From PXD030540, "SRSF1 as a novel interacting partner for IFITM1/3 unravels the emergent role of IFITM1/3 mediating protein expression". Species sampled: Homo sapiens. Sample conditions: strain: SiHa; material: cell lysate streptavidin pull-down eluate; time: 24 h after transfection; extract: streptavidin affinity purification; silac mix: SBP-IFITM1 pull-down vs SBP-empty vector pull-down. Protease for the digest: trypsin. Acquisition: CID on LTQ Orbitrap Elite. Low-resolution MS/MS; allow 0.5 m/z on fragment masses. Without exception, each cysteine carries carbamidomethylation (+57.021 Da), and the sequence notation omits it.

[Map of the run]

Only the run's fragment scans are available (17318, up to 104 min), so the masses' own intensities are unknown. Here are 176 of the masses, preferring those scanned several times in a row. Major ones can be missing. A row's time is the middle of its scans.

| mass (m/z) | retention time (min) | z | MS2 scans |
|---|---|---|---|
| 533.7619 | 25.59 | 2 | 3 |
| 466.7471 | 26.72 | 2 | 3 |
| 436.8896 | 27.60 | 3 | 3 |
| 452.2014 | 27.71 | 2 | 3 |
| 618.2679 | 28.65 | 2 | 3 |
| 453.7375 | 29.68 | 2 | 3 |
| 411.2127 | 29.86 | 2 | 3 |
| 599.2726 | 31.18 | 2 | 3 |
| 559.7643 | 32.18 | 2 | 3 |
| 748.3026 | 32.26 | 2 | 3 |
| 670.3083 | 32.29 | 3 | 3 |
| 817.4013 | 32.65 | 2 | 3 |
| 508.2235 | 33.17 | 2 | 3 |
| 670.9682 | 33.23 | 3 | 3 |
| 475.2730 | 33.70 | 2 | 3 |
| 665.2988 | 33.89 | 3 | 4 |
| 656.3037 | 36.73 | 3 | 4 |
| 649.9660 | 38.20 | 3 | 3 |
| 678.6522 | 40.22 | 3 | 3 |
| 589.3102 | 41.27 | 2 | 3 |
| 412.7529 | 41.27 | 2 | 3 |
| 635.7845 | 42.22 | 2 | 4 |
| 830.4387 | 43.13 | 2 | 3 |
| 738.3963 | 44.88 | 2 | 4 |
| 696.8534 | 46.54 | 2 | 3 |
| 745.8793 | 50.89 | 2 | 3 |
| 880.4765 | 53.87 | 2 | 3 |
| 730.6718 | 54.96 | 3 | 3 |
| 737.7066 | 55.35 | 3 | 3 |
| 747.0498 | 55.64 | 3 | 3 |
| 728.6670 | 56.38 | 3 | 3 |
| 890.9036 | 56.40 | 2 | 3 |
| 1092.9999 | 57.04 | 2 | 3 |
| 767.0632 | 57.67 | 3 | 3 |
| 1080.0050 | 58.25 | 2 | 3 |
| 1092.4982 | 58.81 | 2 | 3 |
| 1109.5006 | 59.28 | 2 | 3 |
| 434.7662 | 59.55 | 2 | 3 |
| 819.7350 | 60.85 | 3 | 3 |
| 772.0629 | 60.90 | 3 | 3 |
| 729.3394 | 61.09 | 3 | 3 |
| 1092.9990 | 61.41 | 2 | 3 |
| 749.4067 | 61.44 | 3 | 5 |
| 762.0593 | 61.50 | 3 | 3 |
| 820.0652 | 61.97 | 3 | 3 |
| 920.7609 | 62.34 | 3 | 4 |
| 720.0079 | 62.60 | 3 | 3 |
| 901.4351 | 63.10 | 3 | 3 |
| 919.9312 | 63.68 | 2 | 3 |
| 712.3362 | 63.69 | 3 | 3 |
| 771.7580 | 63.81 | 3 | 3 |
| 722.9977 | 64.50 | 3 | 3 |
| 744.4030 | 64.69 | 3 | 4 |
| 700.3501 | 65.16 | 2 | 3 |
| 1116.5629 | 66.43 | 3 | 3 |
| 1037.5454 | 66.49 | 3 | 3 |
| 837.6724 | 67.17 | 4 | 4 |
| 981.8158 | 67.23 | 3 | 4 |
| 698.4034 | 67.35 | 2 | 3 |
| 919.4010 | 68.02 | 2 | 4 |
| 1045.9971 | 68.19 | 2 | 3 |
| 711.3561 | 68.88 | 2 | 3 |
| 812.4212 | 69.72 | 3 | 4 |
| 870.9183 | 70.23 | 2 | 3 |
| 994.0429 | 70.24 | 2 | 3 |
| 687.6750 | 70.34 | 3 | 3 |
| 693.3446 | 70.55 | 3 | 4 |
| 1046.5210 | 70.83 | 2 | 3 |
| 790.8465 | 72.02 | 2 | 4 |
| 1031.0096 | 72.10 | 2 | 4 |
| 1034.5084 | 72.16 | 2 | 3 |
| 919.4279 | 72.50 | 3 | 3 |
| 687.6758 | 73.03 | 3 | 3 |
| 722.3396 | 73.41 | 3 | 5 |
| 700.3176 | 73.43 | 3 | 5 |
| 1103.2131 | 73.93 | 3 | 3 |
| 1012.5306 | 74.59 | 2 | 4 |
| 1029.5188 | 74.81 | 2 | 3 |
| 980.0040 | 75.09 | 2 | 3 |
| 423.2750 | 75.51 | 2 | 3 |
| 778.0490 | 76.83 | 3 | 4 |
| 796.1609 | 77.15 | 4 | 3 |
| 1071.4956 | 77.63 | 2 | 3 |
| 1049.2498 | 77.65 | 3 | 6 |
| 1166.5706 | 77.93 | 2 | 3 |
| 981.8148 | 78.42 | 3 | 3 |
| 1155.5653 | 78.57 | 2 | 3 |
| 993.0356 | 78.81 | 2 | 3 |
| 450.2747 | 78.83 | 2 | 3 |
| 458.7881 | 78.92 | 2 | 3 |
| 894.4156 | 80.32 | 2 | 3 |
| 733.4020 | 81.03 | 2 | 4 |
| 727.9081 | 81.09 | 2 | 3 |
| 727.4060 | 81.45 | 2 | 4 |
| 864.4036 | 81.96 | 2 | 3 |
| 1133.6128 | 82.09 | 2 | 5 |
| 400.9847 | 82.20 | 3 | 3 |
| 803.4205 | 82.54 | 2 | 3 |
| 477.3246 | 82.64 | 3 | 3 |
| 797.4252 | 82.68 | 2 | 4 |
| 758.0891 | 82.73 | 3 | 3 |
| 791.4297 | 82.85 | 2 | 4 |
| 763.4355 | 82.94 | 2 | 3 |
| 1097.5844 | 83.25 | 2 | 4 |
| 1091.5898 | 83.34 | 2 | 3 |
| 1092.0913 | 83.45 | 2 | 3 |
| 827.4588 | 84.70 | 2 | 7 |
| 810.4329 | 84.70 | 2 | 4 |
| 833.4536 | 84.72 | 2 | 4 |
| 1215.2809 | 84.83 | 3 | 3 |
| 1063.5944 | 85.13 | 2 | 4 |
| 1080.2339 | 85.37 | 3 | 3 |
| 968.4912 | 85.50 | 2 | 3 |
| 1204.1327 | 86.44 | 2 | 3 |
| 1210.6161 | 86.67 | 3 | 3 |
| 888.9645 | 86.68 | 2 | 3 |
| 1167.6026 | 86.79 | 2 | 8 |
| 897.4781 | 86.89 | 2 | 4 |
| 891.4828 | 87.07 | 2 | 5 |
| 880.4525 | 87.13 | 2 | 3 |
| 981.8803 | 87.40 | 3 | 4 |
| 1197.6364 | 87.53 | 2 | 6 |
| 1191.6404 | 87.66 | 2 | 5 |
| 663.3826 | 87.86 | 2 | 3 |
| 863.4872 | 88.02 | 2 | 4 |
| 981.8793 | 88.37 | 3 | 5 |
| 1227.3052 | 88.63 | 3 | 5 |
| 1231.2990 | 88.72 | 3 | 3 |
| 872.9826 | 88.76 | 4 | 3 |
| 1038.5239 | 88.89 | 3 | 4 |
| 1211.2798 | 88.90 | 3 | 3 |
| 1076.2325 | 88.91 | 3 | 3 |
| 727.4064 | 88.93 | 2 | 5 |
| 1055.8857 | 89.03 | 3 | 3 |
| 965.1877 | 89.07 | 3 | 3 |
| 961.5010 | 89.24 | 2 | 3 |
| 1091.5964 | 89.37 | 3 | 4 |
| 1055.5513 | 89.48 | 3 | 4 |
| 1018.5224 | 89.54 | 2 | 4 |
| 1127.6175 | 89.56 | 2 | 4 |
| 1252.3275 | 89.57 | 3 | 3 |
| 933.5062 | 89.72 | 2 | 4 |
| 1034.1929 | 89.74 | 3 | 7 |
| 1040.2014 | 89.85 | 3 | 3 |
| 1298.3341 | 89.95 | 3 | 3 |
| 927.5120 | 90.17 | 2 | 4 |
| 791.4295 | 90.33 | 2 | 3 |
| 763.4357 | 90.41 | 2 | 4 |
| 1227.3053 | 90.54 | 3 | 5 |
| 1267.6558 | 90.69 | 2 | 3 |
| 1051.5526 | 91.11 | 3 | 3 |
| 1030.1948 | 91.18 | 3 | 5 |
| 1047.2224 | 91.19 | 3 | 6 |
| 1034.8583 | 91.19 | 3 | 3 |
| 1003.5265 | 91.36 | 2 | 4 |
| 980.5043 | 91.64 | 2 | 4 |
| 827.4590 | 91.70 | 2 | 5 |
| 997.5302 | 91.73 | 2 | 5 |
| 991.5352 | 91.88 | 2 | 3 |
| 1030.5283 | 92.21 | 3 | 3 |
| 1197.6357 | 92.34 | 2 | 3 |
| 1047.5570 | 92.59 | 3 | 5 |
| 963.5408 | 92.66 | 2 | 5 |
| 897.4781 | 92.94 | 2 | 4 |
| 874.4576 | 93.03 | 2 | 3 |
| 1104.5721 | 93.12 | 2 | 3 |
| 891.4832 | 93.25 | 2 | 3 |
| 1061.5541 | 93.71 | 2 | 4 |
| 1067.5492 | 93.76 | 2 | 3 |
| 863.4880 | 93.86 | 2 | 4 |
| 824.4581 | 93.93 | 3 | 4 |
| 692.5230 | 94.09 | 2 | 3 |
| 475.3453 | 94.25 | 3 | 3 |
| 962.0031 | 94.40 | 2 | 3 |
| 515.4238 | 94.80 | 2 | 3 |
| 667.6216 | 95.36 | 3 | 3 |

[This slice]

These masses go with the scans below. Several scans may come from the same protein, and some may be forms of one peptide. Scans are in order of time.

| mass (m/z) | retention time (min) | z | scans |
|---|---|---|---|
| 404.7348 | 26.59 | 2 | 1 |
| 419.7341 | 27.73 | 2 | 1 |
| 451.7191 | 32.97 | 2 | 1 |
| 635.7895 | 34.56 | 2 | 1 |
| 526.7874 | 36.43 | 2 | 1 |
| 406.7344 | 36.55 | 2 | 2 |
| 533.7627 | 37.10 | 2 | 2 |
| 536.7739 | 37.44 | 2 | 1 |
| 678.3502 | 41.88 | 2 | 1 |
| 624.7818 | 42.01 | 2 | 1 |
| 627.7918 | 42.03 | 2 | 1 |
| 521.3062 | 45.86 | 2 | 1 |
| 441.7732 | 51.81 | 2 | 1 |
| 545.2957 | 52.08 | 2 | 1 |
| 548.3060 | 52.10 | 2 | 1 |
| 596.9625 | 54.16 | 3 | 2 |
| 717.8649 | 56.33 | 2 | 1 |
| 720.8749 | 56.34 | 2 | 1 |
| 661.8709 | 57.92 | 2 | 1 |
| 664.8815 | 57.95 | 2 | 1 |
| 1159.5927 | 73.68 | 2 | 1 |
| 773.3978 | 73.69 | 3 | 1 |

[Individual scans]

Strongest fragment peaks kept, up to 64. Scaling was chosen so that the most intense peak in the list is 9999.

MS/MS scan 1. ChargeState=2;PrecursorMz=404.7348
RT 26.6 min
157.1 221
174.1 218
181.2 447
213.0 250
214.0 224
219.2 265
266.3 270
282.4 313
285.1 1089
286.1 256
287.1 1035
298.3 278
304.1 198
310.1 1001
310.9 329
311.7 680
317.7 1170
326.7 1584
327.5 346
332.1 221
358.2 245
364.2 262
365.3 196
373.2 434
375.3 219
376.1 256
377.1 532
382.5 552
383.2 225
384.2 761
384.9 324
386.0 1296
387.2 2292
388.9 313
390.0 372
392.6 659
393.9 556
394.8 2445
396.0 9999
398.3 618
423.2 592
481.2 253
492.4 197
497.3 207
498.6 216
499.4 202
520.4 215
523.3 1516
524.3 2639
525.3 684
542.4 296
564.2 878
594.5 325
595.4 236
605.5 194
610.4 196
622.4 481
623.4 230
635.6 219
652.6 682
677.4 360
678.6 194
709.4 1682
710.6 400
Interpretation: VGQTIER[Label:13C(6)]
Confidence in the match: secure
Source protein: Heterogeneous nuclear ribonucleoprotein M (HNRNPM, P52272)
Fragment ions: 157.1 is b2 | 181.2 is y1 | 285.1 is b3 | 310.1 is y2 | 317.7 is y5-H2O²⁺ | 326.7 is y5²⁺ | 386.0 is b4 | 396.0 is precursor-H2O²⁺ | 423.2 is y3 | 481.2 is b5-H2O | 524.3 is y4 | 525.3 is y4 13C | 709.4 is y6 | 710.6 is y6 13C

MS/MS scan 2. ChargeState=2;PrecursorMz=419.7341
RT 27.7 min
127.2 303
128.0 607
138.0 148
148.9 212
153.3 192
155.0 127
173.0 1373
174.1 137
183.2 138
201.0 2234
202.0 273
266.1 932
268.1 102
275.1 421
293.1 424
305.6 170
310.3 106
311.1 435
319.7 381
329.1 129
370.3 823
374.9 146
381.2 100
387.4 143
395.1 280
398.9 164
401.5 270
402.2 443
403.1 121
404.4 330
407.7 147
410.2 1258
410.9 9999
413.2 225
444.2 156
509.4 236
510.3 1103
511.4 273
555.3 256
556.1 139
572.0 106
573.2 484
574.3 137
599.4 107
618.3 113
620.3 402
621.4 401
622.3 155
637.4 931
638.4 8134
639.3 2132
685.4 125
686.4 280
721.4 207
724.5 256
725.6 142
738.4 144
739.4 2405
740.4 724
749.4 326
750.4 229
Interpretation: VTQDELK[Label:13C(6)]
Confidence in the match: secure
Source protein: Nucleolin (NCL, P19338)
Fragment ions: 173.0 is a2 | 201.0 is b2 | 266.1 is y2 | 311.1 is b3-H2O | 319.7 is y5²⁺ | 370.3 is y6²⁺ | 395.1 is y3 | 410.9 is precursor-H2O²⁺ | 510.3 is y4 | 511.4 is y4 13C | 555.3 is b5-H2O | 573.2 is b5 | 574.3 is b5 13C | 620.3 is y5-H2O | 638.4 is y5 | 639.3 is y5 13C | 686.4 is b6 | 721.4 is y6-H2O | 739.4 is y6 | 740.4 is y6 13C

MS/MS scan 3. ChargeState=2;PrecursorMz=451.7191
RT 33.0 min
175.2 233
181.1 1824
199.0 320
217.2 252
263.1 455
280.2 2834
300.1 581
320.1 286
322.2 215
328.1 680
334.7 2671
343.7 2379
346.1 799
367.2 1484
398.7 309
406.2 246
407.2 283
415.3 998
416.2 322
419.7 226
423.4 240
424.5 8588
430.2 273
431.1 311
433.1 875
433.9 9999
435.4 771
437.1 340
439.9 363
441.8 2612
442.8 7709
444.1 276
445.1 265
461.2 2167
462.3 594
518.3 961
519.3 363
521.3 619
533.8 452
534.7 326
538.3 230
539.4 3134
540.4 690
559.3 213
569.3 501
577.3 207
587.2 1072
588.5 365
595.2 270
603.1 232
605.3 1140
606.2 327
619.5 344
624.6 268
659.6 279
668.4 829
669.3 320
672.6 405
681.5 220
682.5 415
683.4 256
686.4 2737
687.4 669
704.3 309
Interpretation: ESFDGSVR[Label:13C(6)]
Confidence in the match: secure
Source protein: Nucleolin (NCL, P19338)
Fragment ions: 181.1 is y1 | 199.0 is b2-H2O | 217.2 is b2 | 280.2 is y2 | 334.7 is y6-H2O²⁺ | 343.7 is y6²⁺ | 346.1 is b3-H2O | 367.2 is y3 | 424.5 is y4 | 442.8 is precursor-H2O²⁺ | 461.2 is b4-H2O | 462.3 is b4-H2O 13C | 518.3 is b5-H2O | 519.3 is b5-H2O 13C | 521.3 is y5-H2O | 539.4 is y5 | 540.4 is y5 13C | 605.3 is b6-H2O | 606.2 is b6-H2O 13C | 668.4 is y6-H2O | 686.4 is y6 | 687.4 is y6 13C | 704.3 is b7-H2O

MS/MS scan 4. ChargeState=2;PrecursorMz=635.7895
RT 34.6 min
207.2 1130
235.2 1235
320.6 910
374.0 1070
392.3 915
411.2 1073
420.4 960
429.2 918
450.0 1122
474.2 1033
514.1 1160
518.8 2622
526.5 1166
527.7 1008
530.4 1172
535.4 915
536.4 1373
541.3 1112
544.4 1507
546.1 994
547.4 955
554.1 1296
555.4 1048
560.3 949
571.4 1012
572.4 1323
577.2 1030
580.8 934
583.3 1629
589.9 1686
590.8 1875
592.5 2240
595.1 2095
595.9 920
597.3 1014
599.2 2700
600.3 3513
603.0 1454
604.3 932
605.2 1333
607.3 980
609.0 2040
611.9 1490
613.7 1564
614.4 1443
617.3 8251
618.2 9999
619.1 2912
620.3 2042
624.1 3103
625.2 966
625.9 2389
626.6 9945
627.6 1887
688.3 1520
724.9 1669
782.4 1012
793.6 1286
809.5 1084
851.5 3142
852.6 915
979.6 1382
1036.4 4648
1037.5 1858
Interpretation: AYGGAYDVM[Oxidation]SSK[Label:13C(6)]
Confidence in the match: secure
Source protein: Propionyl-CoA carboxylase beta chain, mitochondrial (PCCB, P05166)
Fragment ions: 207.2 is a2 | 235.2 is b2 | 392.3 is a5 | 474.2 is y4 | 518.8 is y10²⁺ | 583.3 is b6 | 600.3 is y11²⁺ | 626.6 is precursor-H2O²⁺ | 688.3 is y6 | 851.5 is y7 | 852.6 is y7 13C | 979.6 is y9 | 1036.4 is y10 | 1037.5 is y10 13C

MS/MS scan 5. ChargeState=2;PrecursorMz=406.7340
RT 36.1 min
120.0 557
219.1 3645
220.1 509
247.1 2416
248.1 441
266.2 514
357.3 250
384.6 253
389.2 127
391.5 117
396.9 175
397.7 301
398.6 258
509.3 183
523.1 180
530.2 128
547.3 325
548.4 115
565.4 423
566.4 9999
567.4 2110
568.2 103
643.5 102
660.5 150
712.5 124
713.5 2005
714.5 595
Interpretation: VFGNEIK[Label:13C(6)]
Confidence in the match: secure
Source protein: Nucleolin (NCL, P19338)
Fragment ions: 120.0 is imm F | 219.1 is a2 | 247.1 is b2 | 266.2 is y2 | 357.3 is y6²⁺ | 397.7 is precursor-H2O²⁺ | 547.3 is b5 | 566.4 is y5 | 567.4 is y5 13C | 713.5 is y6 | 714.5 is y6 13C

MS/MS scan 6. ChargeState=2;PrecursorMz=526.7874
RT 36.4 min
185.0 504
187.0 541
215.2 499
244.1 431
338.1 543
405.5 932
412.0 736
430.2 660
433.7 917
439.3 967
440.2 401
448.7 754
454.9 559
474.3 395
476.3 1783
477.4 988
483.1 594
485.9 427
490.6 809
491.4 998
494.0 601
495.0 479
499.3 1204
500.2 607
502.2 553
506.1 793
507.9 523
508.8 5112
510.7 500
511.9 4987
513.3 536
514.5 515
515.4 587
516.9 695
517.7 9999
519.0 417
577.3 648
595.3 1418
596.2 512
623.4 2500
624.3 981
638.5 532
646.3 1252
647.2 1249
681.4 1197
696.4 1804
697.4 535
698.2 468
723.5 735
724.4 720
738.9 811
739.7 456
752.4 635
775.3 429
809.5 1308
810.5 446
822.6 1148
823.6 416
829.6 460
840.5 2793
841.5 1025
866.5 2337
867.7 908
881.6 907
Interpretation: unassigned

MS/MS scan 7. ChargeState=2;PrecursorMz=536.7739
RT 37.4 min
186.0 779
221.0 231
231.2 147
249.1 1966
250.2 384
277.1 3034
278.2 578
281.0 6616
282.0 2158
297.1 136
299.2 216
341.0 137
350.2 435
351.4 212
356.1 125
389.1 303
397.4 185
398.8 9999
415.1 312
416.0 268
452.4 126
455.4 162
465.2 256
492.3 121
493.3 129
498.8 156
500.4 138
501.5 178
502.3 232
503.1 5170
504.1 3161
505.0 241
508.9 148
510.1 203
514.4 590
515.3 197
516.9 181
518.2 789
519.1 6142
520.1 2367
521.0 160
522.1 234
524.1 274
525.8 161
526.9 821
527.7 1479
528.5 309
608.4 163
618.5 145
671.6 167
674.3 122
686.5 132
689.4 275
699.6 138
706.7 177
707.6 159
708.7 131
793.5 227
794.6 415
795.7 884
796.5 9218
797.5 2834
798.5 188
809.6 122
Interpretation: FEPYANPTK[Label:13C(6)]
Confidence in the match: probable
Source protein: Heterogeneous nuclear ribonucleoprotein M (HNRNPM, P52272)
Fragment ions: 249.1 is a2 | 277.1 is b2 | 350.2 is y6²⁺ | 398.8 is y7²⁺ | 465.2 is y4 | 518.2 is y5-H2O | 519.1 is b4-H2O | 520.1 is b4-H2O 13C | 527.7 is precursor-H2O²⁺ | 796.5 is y7 | 797.5 is y7 13C

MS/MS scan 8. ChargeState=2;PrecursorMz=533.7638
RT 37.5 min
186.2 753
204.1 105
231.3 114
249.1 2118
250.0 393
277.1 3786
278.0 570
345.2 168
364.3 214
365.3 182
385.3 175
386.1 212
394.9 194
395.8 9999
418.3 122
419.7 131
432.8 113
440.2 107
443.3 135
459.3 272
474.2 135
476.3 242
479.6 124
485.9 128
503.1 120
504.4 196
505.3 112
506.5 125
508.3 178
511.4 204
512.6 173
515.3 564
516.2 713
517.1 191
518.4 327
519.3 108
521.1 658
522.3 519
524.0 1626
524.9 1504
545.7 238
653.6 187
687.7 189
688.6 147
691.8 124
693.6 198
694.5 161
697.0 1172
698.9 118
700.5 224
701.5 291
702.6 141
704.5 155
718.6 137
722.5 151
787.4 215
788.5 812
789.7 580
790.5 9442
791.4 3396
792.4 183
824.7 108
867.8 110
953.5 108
Compared with scan 7, this peptide measures about 6.02 Da lighter. The peaks in common include scan 7's b2. Moved by the same mass, divided by the ion's charge: that scan's y4 to 459.3, y7 to 790.5, y7²⁺ to 395.8.
Interpretation: FEPYANPTK
Confidence in the match: probable
Source protein: Heterogeneous nuclear ribonucleoprotein M (HNRNPM, P52272)
Fragment ions: 249.1 is a2 | 277.1 is b2 | 395.8 is y7²⁺ | 459.3 is y4 | 790.5 is y7 | 791.4 is y7 13C

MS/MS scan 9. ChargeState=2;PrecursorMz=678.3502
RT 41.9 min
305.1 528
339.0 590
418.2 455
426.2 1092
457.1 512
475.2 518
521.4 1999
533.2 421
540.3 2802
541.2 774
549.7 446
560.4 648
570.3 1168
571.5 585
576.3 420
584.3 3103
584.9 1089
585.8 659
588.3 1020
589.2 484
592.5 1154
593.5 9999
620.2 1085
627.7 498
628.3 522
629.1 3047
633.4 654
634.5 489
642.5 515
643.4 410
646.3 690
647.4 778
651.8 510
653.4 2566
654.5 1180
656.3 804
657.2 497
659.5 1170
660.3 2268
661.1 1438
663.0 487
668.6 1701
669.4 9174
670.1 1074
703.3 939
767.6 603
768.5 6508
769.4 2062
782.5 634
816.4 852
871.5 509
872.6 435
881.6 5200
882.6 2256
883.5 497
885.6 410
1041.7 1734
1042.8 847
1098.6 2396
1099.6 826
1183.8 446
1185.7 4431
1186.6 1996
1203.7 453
Interpretation: VASGCLDINSSVK[Label:13C(6)]
Confidence in the match: secure
Source protein: Propionyl-CoA carboxylase beta chain, mitochondrial (PCCB, P05166)
Fragment ions: 426.2 is y4 | 457.1 is b5-H2O | 475.2 is b5 | 521.4 is y9²⁺ | 540.3 is y5 | 541.2 is y5 13C | 560.4 is a6 | 570.3 is b6-H2O | 588.3 is b6 | 589.2 is b6 13C | 593.5 is y11²⁺ | 629.1 is y12²⁺ | 653.4 is y6 | 654.5 is y6 13C | 669.4 is precursor-H2O²⁺ | 703.3 is b7 | 768.5 is y7 | 769.4 is y7 13C | 816.4 is b8 | 881.6 is y8 | 882.6 is y8 13C | 1041.7 is y9 | 1042.8 is y9 13C | 1098.6 is y10 | 1099.6 is y10 13C | 1185.7 is y11 | 1203.7 is b12

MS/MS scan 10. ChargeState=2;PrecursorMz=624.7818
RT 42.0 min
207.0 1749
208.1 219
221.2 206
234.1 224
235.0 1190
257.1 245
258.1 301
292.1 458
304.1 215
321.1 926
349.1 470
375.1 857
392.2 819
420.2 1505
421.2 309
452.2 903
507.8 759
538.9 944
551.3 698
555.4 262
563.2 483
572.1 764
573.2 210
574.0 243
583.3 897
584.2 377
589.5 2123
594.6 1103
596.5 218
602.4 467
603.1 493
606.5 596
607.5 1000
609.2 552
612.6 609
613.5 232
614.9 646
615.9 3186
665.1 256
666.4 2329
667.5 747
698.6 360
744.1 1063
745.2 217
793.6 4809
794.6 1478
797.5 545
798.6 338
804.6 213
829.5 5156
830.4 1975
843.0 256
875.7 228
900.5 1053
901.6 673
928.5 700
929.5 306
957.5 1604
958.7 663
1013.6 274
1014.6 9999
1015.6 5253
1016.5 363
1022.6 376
Compared with scan 4, this peptide measures about 22.02 Da lighter. Recurring here: scan 4's b2 and b6. Moved by the same mass: that scan's y4 to 452.2, y6 to 666.4, y7 to 829.5, y9 to 957.5, y10 to 1014.6.
Interpretation: AYGGAYDVMSSK
Confidence in the match: secure
Source protein: Propionyl-CoA carboxylase beta chain, mitochondrial (PCCB, P05166)
Fragment ions: 207.0 is a2 | 234.1 is y2 | 235.0 is b2 | 292.1 is b3 | 321.1 is y3 or a4 | 349.1 is b4 | 392.2 is a5 | 420.2 is b5 | 421.2 is b5 13C | 452.2 is y4 | 551.3 is y5 | 583.3 is b6 | 584.2 is b6 13C | 589.5 is y11²⁺ | 615.9 is precursor-H2O²⁺ | 666.4 is y6 | 667.5 is y6 13C | 797.5 is b8 | 798.6 is b8 13C | 829.5 is y7 | 830.4 is y7 13C | 900.5 is y8 | 901.6 is y8 13C | 928.5 is b9 | 929.5 is b9 13C | 957.5 is y9 | 958.7 is y9 13C | 1014.6 is y10

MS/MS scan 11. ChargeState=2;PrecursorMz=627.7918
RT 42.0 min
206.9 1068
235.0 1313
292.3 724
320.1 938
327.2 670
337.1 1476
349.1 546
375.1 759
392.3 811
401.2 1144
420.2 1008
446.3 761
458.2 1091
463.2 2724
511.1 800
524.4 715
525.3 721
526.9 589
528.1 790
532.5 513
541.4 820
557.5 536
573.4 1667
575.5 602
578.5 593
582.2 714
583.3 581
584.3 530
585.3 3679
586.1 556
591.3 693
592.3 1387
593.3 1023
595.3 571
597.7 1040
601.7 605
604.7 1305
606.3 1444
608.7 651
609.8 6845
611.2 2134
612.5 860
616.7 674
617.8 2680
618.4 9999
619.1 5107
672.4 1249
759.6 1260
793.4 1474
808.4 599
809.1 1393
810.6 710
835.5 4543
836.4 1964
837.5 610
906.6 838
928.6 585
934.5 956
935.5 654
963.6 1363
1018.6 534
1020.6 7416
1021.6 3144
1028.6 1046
Compared with scan 10, the neutral mass is about 6.02 Da heavier. Recurring here: scan 10's b2, b3, b4, b5 and b9. Shifted by that mass: scan 10's y4 to 458.2, y5 to 557.5, y6 to 672.4, y7 to 835.5, y8 to 906.6.
Interpretation: AYGGAYDVMSSK[Label:13C(6)]
Confidence in the match: secure
Source protein: Propionyl-CoA carboxylase beta chain, mitochondrial (PCCB, P05166)
Fragment ions: 235.0 is b2 | 292.3 is b3 | 327.2 is y3 | 349.1 is b4 | 392.3 is a5 | 420.2 is b5 | 458.2 is y4 | 511.1 is y10²⁺ | 557.5 is y5 | 592.3 is y11²⁺ | 618.4 is precursor-H2O²⁺ | 672.4 is y6 | 835.5 is y7 | 836.4 is y7 13C | 906.6 is y8 | 928.6 is b9 | 963.6 is y9 | 1020.6 is y10 | 1021.6 is y10 13C

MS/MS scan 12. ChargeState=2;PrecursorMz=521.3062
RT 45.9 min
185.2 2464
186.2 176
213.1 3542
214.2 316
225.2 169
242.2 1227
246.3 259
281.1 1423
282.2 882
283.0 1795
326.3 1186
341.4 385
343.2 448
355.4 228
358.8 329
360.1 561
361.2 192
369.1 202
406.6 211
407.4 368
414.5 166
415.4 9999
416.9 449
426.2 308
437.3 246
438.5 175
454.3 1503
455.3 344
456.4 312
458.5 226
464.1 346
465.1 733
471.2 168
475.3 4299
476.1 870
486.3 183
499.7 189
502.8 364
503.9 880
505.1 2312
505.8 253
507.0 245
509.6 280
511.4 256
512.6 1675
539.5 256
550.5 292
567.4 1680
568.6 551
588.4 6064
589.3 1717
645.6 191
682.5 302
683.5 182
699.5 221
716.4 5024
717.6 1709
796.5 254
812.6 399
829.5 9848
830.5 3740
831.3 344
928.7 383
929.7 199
Interpretation: IVLQIDNAR
Confidence in the match: secure
Source protein: Keratin, type I cytoskeletal 18 (KRT18, P05783) (or a close relative)
Fragment ions: 185.2 is a2 | 213.1 is b2 | 246.3 is y2 | 326.3 is b3 | 343.2 is y3-NH3 | 358.8 is y6²⁺ | 360.1 is y3 | 361.2 is y3 13C | 415.4 is y7²⁺ | 437.3 is b4-NH3 | 454.3 is b4 | 455.3 is b4 13C | 475.3 is y4 | 476.1 is y4 13C | 512.6 is precursor-H2O²⁺ | 567.4 is b5 | 568.6 is b5 13C | 588.4 is y5 | 589.3 is y5 13C | 682.5 is b6 | 716.4 is y6 | 717.6 is y6 13C | 796.5 is b7 | 829.5 is y7 | 830.5 is y7 13C

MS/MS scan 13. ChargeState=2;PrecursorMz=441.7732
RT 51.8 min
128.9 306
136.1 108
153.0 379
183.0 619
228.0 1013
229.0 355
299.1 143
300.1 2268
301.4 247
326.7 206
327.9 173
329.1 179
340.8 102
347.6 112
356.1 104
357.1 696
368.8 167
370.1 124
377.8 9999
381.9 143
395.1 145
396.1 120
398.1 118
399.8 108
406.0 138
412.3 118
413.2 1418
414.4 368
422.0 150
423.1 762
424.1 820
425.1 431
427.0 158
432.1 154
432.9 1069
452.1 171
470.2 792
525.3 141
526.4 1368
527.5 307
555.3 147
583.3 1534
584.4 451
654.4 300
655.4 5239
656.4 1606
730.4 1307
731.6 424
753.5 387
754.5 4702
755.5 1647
Interpretation: GAVEIIFK[Label:13C(6)]
Confidence in the match: secure
Source protein: Propionyl-CoA carboxylase beta chain, mitochondrial (PCCB, P05166)
Fragment ions: 128.9 is b2 | 153.0 is y1 | 228.0 is b3 | 300.1 is y2 | 357.1 is b4 | 377.8 is y6²⁺ | 413.2 is y3 | 414.4 is y3 13C | 432.9 is precursor-H2O²⁺ | 470.2 is b5 | 526.4 is y4 | 527.5 is y4 13C | 583.3 is b6 | 584.4 is b6 13C | 655.4 is y5 | 656.4 is y5 13C | 730.4 is b7 | 754.5 is y6 | 755.5 is y6 13C

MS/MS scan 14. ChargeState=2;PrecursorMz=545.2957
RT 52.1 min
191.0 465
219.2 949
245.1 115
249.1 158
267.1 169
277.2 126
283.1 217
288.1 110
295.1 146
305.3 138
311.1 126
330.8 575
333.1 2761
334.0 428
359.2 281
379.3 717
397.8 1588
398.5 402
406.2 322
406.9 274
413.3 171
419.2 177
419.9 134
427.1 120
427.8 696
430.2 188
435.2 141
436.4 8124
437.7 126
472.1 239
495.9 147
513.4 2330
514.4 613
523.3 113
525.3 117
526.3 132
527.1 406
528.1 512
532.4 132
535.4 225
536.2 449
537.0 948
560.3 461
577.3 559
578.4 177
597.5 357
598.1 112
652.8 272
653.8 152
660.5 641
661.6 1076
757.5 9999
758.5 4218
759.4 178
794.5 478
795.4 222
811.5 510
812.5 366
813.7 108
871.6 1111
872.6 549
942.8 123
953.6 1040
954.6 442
Interpretation: FANPFPAAVR
Confidence in the match: secure
Source protein: Propionyl-CoA carboxylase beta chain, mitochondrial (PCCB, P05166)
Fragment ions: 219.2 is b2 | 330.8 is y6²⁺ | 333.1 is b3 | 379.3 is y7²⁺ | 436.4 is y8²⁺ | 513.4 is y5 | 514.4 is y5 13C | 560.3 is b5-NH3 | 577.3 is b5 | 578.4 is b5 13C | 660.5 is y6 | 757.5 is y7 | 758.5 is y7 13C | 871.6 is y8 | 872.6 is y8 13C

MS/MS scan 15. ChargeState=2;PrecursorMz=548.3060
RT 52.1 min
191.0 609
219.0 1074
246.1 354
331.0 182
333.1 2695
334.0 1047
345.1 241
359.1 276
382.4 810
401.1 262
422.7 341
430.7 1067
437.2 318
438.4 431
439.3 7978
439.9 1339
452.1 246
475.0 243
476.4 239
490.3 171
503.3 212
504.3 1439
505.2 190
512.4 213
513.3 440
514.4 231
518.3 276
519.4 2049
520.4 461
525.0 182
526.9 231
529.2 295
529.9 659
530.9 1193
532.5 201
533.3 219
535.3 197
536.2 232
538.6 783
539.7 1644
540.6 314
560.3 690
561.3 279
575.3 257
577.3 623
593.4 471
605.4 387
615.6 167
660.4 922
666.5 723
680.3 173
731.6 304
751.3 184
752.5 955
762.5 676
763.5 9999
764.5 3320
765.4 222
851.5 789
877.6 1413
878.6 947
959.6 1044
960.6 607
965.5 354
Against scan 14, this peptide measures about 6.02 Da heavier. Recurring here: scan 14's b2, b3 and b5. Moved by the same mass, divided by the ion's charge: that scan's y5 to 519.4, y6 to 666.5, y7 to 763.5, y7²⁺ to 382.4, y8 to 877.6.
Interpretation: FANPFPAAVR[Label:13C(6)]
Confidence in the match: secure
Source protein: Propionyl-CoA carboxylase beta chain, mitochondrial (PCCB, P05166)
Fragment ions: 219.0 is b2 | 333.1 is b3 | 382.4 is y7²⁺ | 439.3 is y8²⁺ | 519.4 is y5 | 520.4 is y5 13C | 539.7 is precursor-H2O²⁺ | 560.3 is b5-NH3 | 561.3 is b5-NH3 13C | 577.3 is b5 | 666.5 is y6 | 763.5 is y7 | 764.5 is y7 13C | 877.6 is y8 | 878.6 is y8 13C

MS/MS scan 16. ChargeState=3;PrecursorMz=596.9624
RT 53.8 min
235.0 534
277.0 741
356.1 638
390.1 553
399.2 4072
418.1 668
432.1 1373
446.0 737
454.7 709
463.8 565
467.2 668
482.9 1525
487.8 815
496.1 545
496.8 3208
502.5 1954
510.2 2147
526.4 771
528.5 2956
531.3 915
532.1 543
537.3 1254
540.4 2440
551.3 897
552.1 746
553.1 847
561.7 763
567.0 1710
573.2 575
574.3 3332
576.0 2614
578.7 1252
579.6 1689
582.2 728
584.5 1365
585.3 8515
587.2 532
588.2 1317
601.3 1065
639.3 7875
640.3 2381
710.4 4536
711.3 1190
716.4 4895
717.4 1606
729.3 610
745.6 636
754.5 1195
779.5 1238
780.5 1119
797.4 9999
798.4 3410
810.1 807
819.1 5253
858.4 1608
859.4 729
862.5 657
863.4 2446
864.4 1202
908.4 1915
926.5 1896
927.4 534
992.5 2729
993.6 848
Interpretation: K[Label:13C(6)]FGYVDFESAEDLEK[Label:13C(6)]
Confidence in the match: secure
Source protein: Nucleolin (NCL, P19338)
Fragment ions: 399.2 is y7²⁺ | 454.7 is y8-H2O²⁺ | 463.8 is y8²⁺ | 487.8 is b8-H2O²⁺ | 496.8 is b8²⁺ | 510.2 is y4 | 531.3 is b9-H2O²⁺ | 537.3 is y9²⁺ | 540.4 is b9²⁺ | 576.0 is b10²⁺ | 601.3 is b5 | 639.3 is y5 | 710.4 is y6 | 711.3 is y6 13C | 716.4 is b6 | 717.4 is b6 13C | 754.5 is y13²⁺ or b13²⁺ | 797.4 is y7 | 798.4 is y7 13C | 810.1 is b14-H2O²⁺ | 819.1 is b14²⁺ | 863.4 is b7 | 864.4 is b7 13C | 908.4 is y8-H2O | 926.5 is y8 | 927.4 is y8 13C | 992.5 is b8 | 993.6 is b8 13C

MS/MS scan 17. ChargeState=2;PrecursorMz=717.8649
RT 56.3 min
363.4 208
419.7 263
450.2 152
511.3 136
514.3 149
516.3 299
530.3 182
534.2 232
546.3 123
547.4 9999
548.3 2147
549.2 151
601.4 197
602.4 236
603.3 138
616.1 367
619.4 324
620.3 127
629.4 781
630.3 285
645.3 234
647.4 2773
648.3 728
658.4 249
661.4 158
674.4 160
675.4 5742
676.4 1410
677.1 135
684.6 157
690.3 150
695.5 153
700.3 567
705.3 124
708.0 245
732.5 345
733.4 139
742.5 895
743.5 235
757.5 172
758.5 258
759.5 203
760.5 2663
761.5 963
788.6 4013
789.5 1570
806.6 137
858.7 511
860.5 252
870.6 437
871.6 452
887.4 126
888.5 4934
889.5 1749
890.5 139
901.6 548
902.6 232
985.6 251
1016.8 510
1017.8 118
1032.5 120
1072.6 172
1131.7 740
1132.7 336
Interpretation: GFVDDIIQPSSTR
Confidence in the match: secure
Source protein: Propionyl-CoA carboxylase beta chain, mitochondrial (PCCB, P05166)
Fragment ions: 363.4 is y3 | 516.3 is b5-H2O | 534.2 is b5 | 547.4 is y5 | 548.3 is y5 13C | 616.1 is y11²⁺ | 619.4 is a6 | 629.4 is b6-H2O | 630.3 is b6-H2O 13C | 647.4 is b6 | 648.3 is b6 13C | 658.4 is y6-NH3 | 675.4 is y6 | 676.4 is y6 13C | 732.5 is a7 | 742.5 is b7-H2O | 743.5 is b7-H2O 13C | 760.5 is b7 | 761.5 is b7 13C | 788.6 is y7 | 789.5 is y7 13C | 860.5 is a8 | 870.6 is b8-H2O | 871.6 is b8-NH3 | 888.5 is b8 | 889.5 is b8 13C | 901.6 is y8 | 902.6 is y8 13C | 985.6 is b9 | 1016.8 is y9 | 1017.8 is y9 13C | 1072.6 is b10

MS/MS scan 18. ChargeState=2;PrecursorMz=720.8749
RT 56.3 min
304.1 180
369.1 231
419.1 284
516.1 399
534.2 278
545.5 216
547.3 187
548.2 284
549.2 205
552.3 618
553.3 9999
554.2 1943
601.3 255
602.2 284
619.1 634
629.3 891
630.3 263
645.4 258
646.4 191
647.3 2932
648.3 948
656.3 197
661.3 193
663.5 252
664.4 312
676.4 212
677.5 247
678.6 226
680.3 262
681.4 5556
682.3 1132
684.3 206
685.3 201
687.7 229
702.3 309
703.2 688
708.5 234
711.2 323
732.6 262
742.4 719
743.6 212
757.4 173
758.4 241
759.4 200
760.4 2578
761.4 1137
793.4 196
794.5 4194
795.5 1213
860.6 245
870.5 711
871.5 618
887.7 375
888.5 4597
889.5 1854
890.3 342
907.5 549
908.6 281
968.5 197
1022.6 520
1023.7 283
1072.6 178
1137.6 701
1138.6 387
Against scan 17, this peptide measures about 6.02 Da heavier. Shared peaks include scan 17's b5, b6, b7, b8 and b10. Moved by the same mass: that scan's y3 to 369.1, y5 to 553.3, y6 to 681.4, y7 to 794.5, y8 to 907.5.
Interpretation: GFVDDIIQPSSTR[Label:13C(6)]
Confidence in the match: secure
Source protein: Propionyl-CoA carboxylase beta chain, mitochondrial (PCCB, P05166)
Fragment ions: 369.1 is y3 | 419.1 is b4 | 516.1 is b5-H2O | 534.2 is b5 | 553.3 is y5 | 554.2 is y5 13C | 629.3 is b6-H2O | 630.3 is b6-H2O 13C | 647.3 is b6 | 648.3 is b6 13C | 664.4 is y6-NH3 | 681.4 is y6 | 682.3 is y6 13C | 742.4 is b7-H2O | 743.6 is b7-H2O 13C | 760.4 is b7 | 761.4 is b7 13C | 794.5 is y7 | 795.5 is y7 13C | 870.5 is b8-H2O | 888.5 is b8 | 907.5 is y8 | 908.6 is y8 13C | 968.5 is b9-NH3 | 1022.6 is y9 | 1023.7 is y9 13C | 1072.6 is b10 | 1137.6 is y10 | 1138.6 is y10 13C

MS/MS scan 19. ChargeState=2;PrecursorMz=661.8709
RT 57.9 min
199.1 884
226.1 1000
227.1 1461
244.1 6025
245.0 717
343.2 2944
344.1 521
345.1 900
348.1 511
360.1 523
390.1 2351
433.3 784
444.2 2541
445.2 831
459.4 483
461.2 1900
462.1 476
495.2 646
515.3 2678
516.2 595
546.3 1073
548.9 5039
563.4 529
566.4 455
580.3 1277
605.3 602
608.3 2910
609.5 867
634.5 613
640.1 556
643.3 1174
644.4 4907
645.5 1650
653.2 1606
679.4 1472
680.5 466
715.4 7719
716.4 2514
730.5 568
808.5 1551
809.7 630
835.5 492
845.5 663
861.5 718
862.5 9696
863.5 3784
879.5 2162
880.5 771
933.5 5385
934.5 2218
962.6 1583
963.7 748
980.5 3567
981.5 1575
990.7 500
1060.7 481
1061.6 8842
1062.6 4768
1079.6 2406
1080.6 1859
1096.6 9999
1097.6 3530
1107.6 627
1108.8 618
Interpretation: LLYAFAEATVPK
Confidence in the match: secure
Source protein: Propionyl-CoA carboxylase beta chain, mitochondrial (PCCB, P05166)
Fragment ions: 199.1 is a2 | 226.1 is y2-H2O | 227.1 is b2 or y2-NH3 | 244.1 is y2 | 343.2 is y3 | 390.1 is b3 | 433.3 is a4 | 444.2 is y4 | 445.2 is y4 13C | 461.2 is b4 | 462.1 is b4 13C | 515.3 is y5 | 516.2 is y5 13C | 548.9 is y10²⁺ | 580.3 is a5 | 605.3 is y11²⁺ | 608.3 is b5 | 609.5 is b5 13C | 644.4 is y6 | 645.5 is y6 13C | 653.2 is precursor-H2O²⁺ | 679.4 is b6 | 680.5 is b6 13C | 715.4 is y7 | 716.4 is y7 13C | 808.5 is b7 | 845.5 is y8-NH3 | 861.5 is b8-H2O | 862.5 is y8 | 863.5 is y8 13C | 879.5 is b8 | 880.5 is b8 13C | 933.5 is y9 | 934.5 is y9 13C | 962.6 is b9-H2O | 963.7 is b9-H2O 13C | 980.5 is b9 | 981.5 is b9 13C | 1061.6 is b10-H2O | 1062.6 is b10-H2O 13C | 1079.6 is b10 | 1080.6 is b10 13C | 1096.6 is y10 | 1097.6 is y10 13C

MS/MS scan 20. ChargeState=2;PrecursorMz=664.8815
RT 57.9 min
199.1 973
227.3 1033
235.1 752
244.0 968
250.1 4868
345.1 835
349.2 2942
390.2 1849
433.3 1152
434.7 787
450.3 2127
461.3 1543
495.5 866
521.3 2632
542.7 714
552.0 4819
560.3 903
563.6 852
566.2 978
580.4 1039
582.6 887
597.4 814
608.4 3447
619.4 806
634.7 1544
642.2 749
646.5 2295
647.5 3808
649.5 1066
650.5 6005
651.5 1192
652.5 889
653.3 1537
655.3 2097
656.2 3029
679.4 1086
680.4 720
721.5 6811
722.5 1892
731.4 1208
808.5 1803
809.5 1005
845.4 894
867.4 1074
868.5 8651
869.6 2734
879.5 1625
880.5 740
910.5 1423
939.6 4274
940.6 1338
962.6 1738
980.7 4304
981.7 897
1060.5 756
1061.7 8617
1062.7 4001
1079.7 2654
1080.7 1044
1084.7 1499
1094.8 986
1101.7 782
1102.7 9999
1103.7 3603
Against scan 19, this peptide measures about 6.02 Da heavier. The peaks in common include that scan's b3, b4, b5, b6, b7, b8, b9 and b10. Shifted by that mass: that scan's y2 to 250.1, y3 to 349.2, y4 to 450.3, y5 to 521.3, y6 to 650.5.
Interpretation: LLYAFAEATVPK[Label:13C(6)]
Confidence in the match: secure
Source protein: Propionyl-CoA carboxylase beta chain, mitochondrial (PCCB, P05166)
Fragment ions: 199.1 is a2 | 227.3 is b2 | 250.1 is y2 | 349.2 is y3 | 390.2 is b3 | 433.3 is a4 or y4-NH3 | 434.7 is y8²⁺ | 450.3 is y4 | 461.3 is b4 | 521.3 is y5 | 542.7 is y10-H2O²⁺ | 552.0 is y10²⁺ | 580.4 is a5 | 608.4 is b5 | 650.5 is y6 | 651.5 is y6 13C | 656.2 is precursor-H2O²⁺ | 679.4 is b6 | 721.5 is y7 | 722.5 is y7 13C | 808.5 is b7 | 809.5 is b7 13C | 868.5 is y8 | 869.6 is y8 13C | 879.5 is b8 | 880.5 is b8 13C | 939.6 is y9 | 940.6 is y9 13C | 962.6 is b9-H2O | 980.7 is b9 | 981.7 is b9 13C | 1061.7 is b10-H2O | 1062.7 is b10-H2O 13C | 1079.7 is b10 | 1080.7 is b10 13C | 1084.7 is y10-H2O | 1102.7 is y10 | 1103.7 is y10 13C

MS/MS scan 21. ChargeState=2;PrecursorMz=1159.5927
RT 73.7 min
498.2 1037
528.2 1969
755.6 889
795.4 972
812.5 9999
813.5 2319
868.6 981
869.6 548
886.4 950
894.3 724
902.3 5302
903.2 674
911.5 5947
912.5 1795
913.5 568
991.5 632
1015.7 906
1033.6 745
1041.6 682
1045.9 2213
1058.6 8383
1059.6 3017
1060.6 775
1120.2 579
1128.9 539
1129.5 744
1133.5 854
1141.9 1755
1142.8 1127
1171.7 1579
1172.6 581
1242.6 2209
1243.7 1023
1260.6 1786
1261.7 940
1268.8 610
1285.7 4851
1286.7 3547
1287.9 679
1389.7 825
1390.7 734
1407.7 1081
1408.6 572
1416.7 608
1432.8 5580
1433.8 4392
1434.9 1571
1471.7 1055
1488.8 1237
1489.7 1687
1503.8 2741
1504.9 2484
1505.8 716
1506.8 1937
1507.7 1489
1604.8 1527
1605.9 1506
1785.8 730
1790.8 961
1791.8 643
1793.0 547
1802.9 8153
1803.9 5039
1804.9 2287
Interpretation: VEGTEPTTAFNLFVGNLNFNK[Label:13C(6)]
Confidence in the match: secure
Source protein: Nucleolin (NCL, P19338)
Fragment ions: 498.2 is b5-H2O | 528.2 is y4 | 755.6 is y6 | 795.4 is y7-NH3 | 812.5 is y7 | 813.5 is y7 13C | 886.4 is b9 | 902.3 is y16²⁺ | 911.5 is y8 | 912.5 is y8 13C | 1033.6 is b10 | 1041.6 is y9-NH3 | 1045.9 is y19²⁺ | 1058.6 is y9 | 1059.6 is y9 13C | 1129.5 is b11-H2O | 1171.7 is y10 | 1172.6 is y10 13C | 1242.6 is b12-H2O | 1243.7 is b12-H2O 13C | 1260.6 is b12 | 1261.7 is b12 13C | 1285.7 is y11 | 1286.7 is y11 13C | 1389.7 is b13-H2O | 1407.7 is b13 | 1408.6 is b13 13C | 1432.8 is y12 | 1433.8 is y12 13C | 1488.8 is b14-H2O | 1489.7 is b14-NH3 | 1503.8 is y13 | 1504.9 is y13 13C | 1506.8 is b14 | 1507.7 is b14 13C | 1604.8 is y14 | 1605.9 is y14 13C | 1785.8 is y16-NH3 | 1790.8 is b17 | 1791.8 is b17 13C | 1802.9 is y16 | 1803.9 is y16 13C

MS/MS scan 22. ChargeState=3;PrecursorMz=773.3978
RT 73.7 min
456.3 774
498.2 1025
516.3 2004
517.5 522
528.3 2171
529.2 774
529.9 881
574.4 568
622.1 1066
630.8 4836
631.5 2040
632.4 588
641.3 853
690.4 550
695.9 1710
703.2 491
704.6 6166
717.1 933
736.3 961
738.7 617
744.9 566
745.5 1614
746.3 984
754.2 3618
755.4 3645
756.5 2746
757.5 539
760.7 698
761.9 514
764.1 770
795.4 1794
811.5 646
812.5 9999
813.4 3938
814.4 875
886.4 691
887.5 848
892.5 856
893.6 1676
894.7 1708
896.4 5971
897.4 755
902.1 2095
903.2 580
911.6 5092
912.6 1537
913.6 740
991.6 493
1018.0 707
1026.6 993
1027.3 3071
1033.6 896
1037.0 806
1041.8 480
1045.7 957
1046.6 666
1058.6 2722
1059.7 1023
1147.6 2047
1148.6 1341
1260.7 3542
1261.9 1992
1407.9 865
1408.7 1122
Same neutral mass as scan 21, at another charge and at about the same time. The peaks in common include scan 21's b12, y4, y6, y7, y8, y9, y16²⁺ and y19²⁺.
Interpretation: VEGTEPTTAFNLFVGNLNFNK[Label:13C(6)]
Confidence in the match: secure
Source protein: Nucleolin (NCL, P19338)
Fragment ions: 456.3 is y8²⁺ | 498.2 is b5-H2O | 516.3 is b5 | 528.3 is y4 | 529.2 is y4 13C | 529.9 is y9²⁺ | 574.4 is b11²⁺ | 622.1 is b12-H2O²⁺ | 630.8 is b12²⁺ | 641.3 is y5 | 704.6 is b13²⁺ | 717.1 is y12²⁺ | 744.9 is b14-H2O²⁺ | 754.2 is b14²⁺ | 755.4 is y6 | 795.4 is y7-NH3 | 812.5 is y7 | 813.4 is y7 13C | 886.4 is b9 | 896.4 is b17²⁺ | 902.1 is y16²⁺ | 911.6 is y8 | 912.6 is y8 13C | 1026.6 is b19²⁺ | 1033.6 is b10 | 1045.7 is y19²⁺ | 1058.6 is y9 | 1059.7 is y9 13C | 1147.6 is b11 | 1148.6 is b11 13C | 1260.7 is b12 | 1261.9 is b12 13C

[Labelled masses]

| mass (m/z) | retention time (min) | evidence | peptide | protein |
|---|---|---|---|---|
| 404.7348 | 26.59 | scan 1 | VGQTIER[Label:13C(6)] | HNRNPM |
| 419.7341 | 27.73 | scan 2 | VTQDELK[Label:13C(6)] | NCL |
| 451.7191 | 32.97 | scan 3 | ESFDGSVR[Label:13C(6)] | NCL |
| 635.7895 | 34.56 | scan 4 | AYGGAYDVM[Oxidation]SSK[Label:13C(6)] | PCCB |
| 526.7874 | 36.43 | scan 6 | unassigned | - |
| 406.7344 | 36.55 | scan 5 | VFGNEIK[Label:13C(6)] | NCL |
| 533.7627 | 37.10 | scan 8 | FEPYANPTK | HNRNPM |
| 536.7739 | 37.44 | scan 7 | FEPYANPTK[Label:13C(6)] | HNRNPM |
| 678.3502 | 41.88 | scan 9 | VASGCLDINSSVK[Label:13C(6)] | PCCB |
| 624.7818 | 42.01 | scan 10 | AYGGAYDVMSSK | PCCB |
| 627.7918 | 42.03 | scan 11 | AYGGAYDVMSSK[Label:13C(6)] | PCCB |
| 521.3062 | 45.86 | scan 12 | IVLQIDNAR | KRT18 (or a close relative) |
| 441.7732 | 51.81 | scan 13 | GAVEIIFK[Label:13C(6)] | PCCB |
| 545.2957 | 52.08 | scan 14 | FANPFPAAVR | PCCB |
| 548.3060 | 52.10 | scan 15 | FANPFPAAVR[Label:13C(6)] | PCCB |
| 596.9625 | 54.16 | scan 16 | K[Label:13C(6)]FGYVDFESAEDLEK[Label:13C(6)] | NCL |
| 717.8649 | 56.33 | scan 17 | GFVDDIIQPSSTR | PCCB |
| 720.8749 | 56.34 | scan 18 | GFVDDIIQPSSTR[Label:13C(6)] | PCCB |
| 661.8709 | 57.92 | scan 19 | LLYAFAEATVPK | PCCB |
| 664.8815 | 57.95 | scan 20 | LLYAFAEATVPK[Label:13C(6)] | PCCB |
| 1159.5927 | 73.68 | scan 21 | VEGTEPTTAFNLFVGNLNFNK[Label:13C(6)] | NCL |
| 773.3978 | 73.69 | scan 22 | VEGTEPTTAFNLFVGNLNFNK[Label:13C(6)] | NCL |

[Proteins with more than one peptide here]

- Scans 1, 7 and 8: 2 peptides of Heterogeneous nuclear ribonucleoprotein M (HNRNPM, P52272). These scans cover residues 61-69 and 504-510 of its 730 residues.
- Scans 2, 3, 5, 16, 21 and 22: 5 peptides of Nucleolin (NCL, P19338). These scans cover residues 298-318, 348-362, 371-377, 404-410 and 590-597 of its 710 residues.
- Scans 4, 9, 10, 11, 13, 14, 15, 17, 18, 19 and 20: 6 peptides of Propionyl-CoA carboxylase beta chain, mitochondrial (PCCB, P05166). These scans cover residues 361-373, 415-426, 434-445, 467-474 and 490-512 of its 539 residues.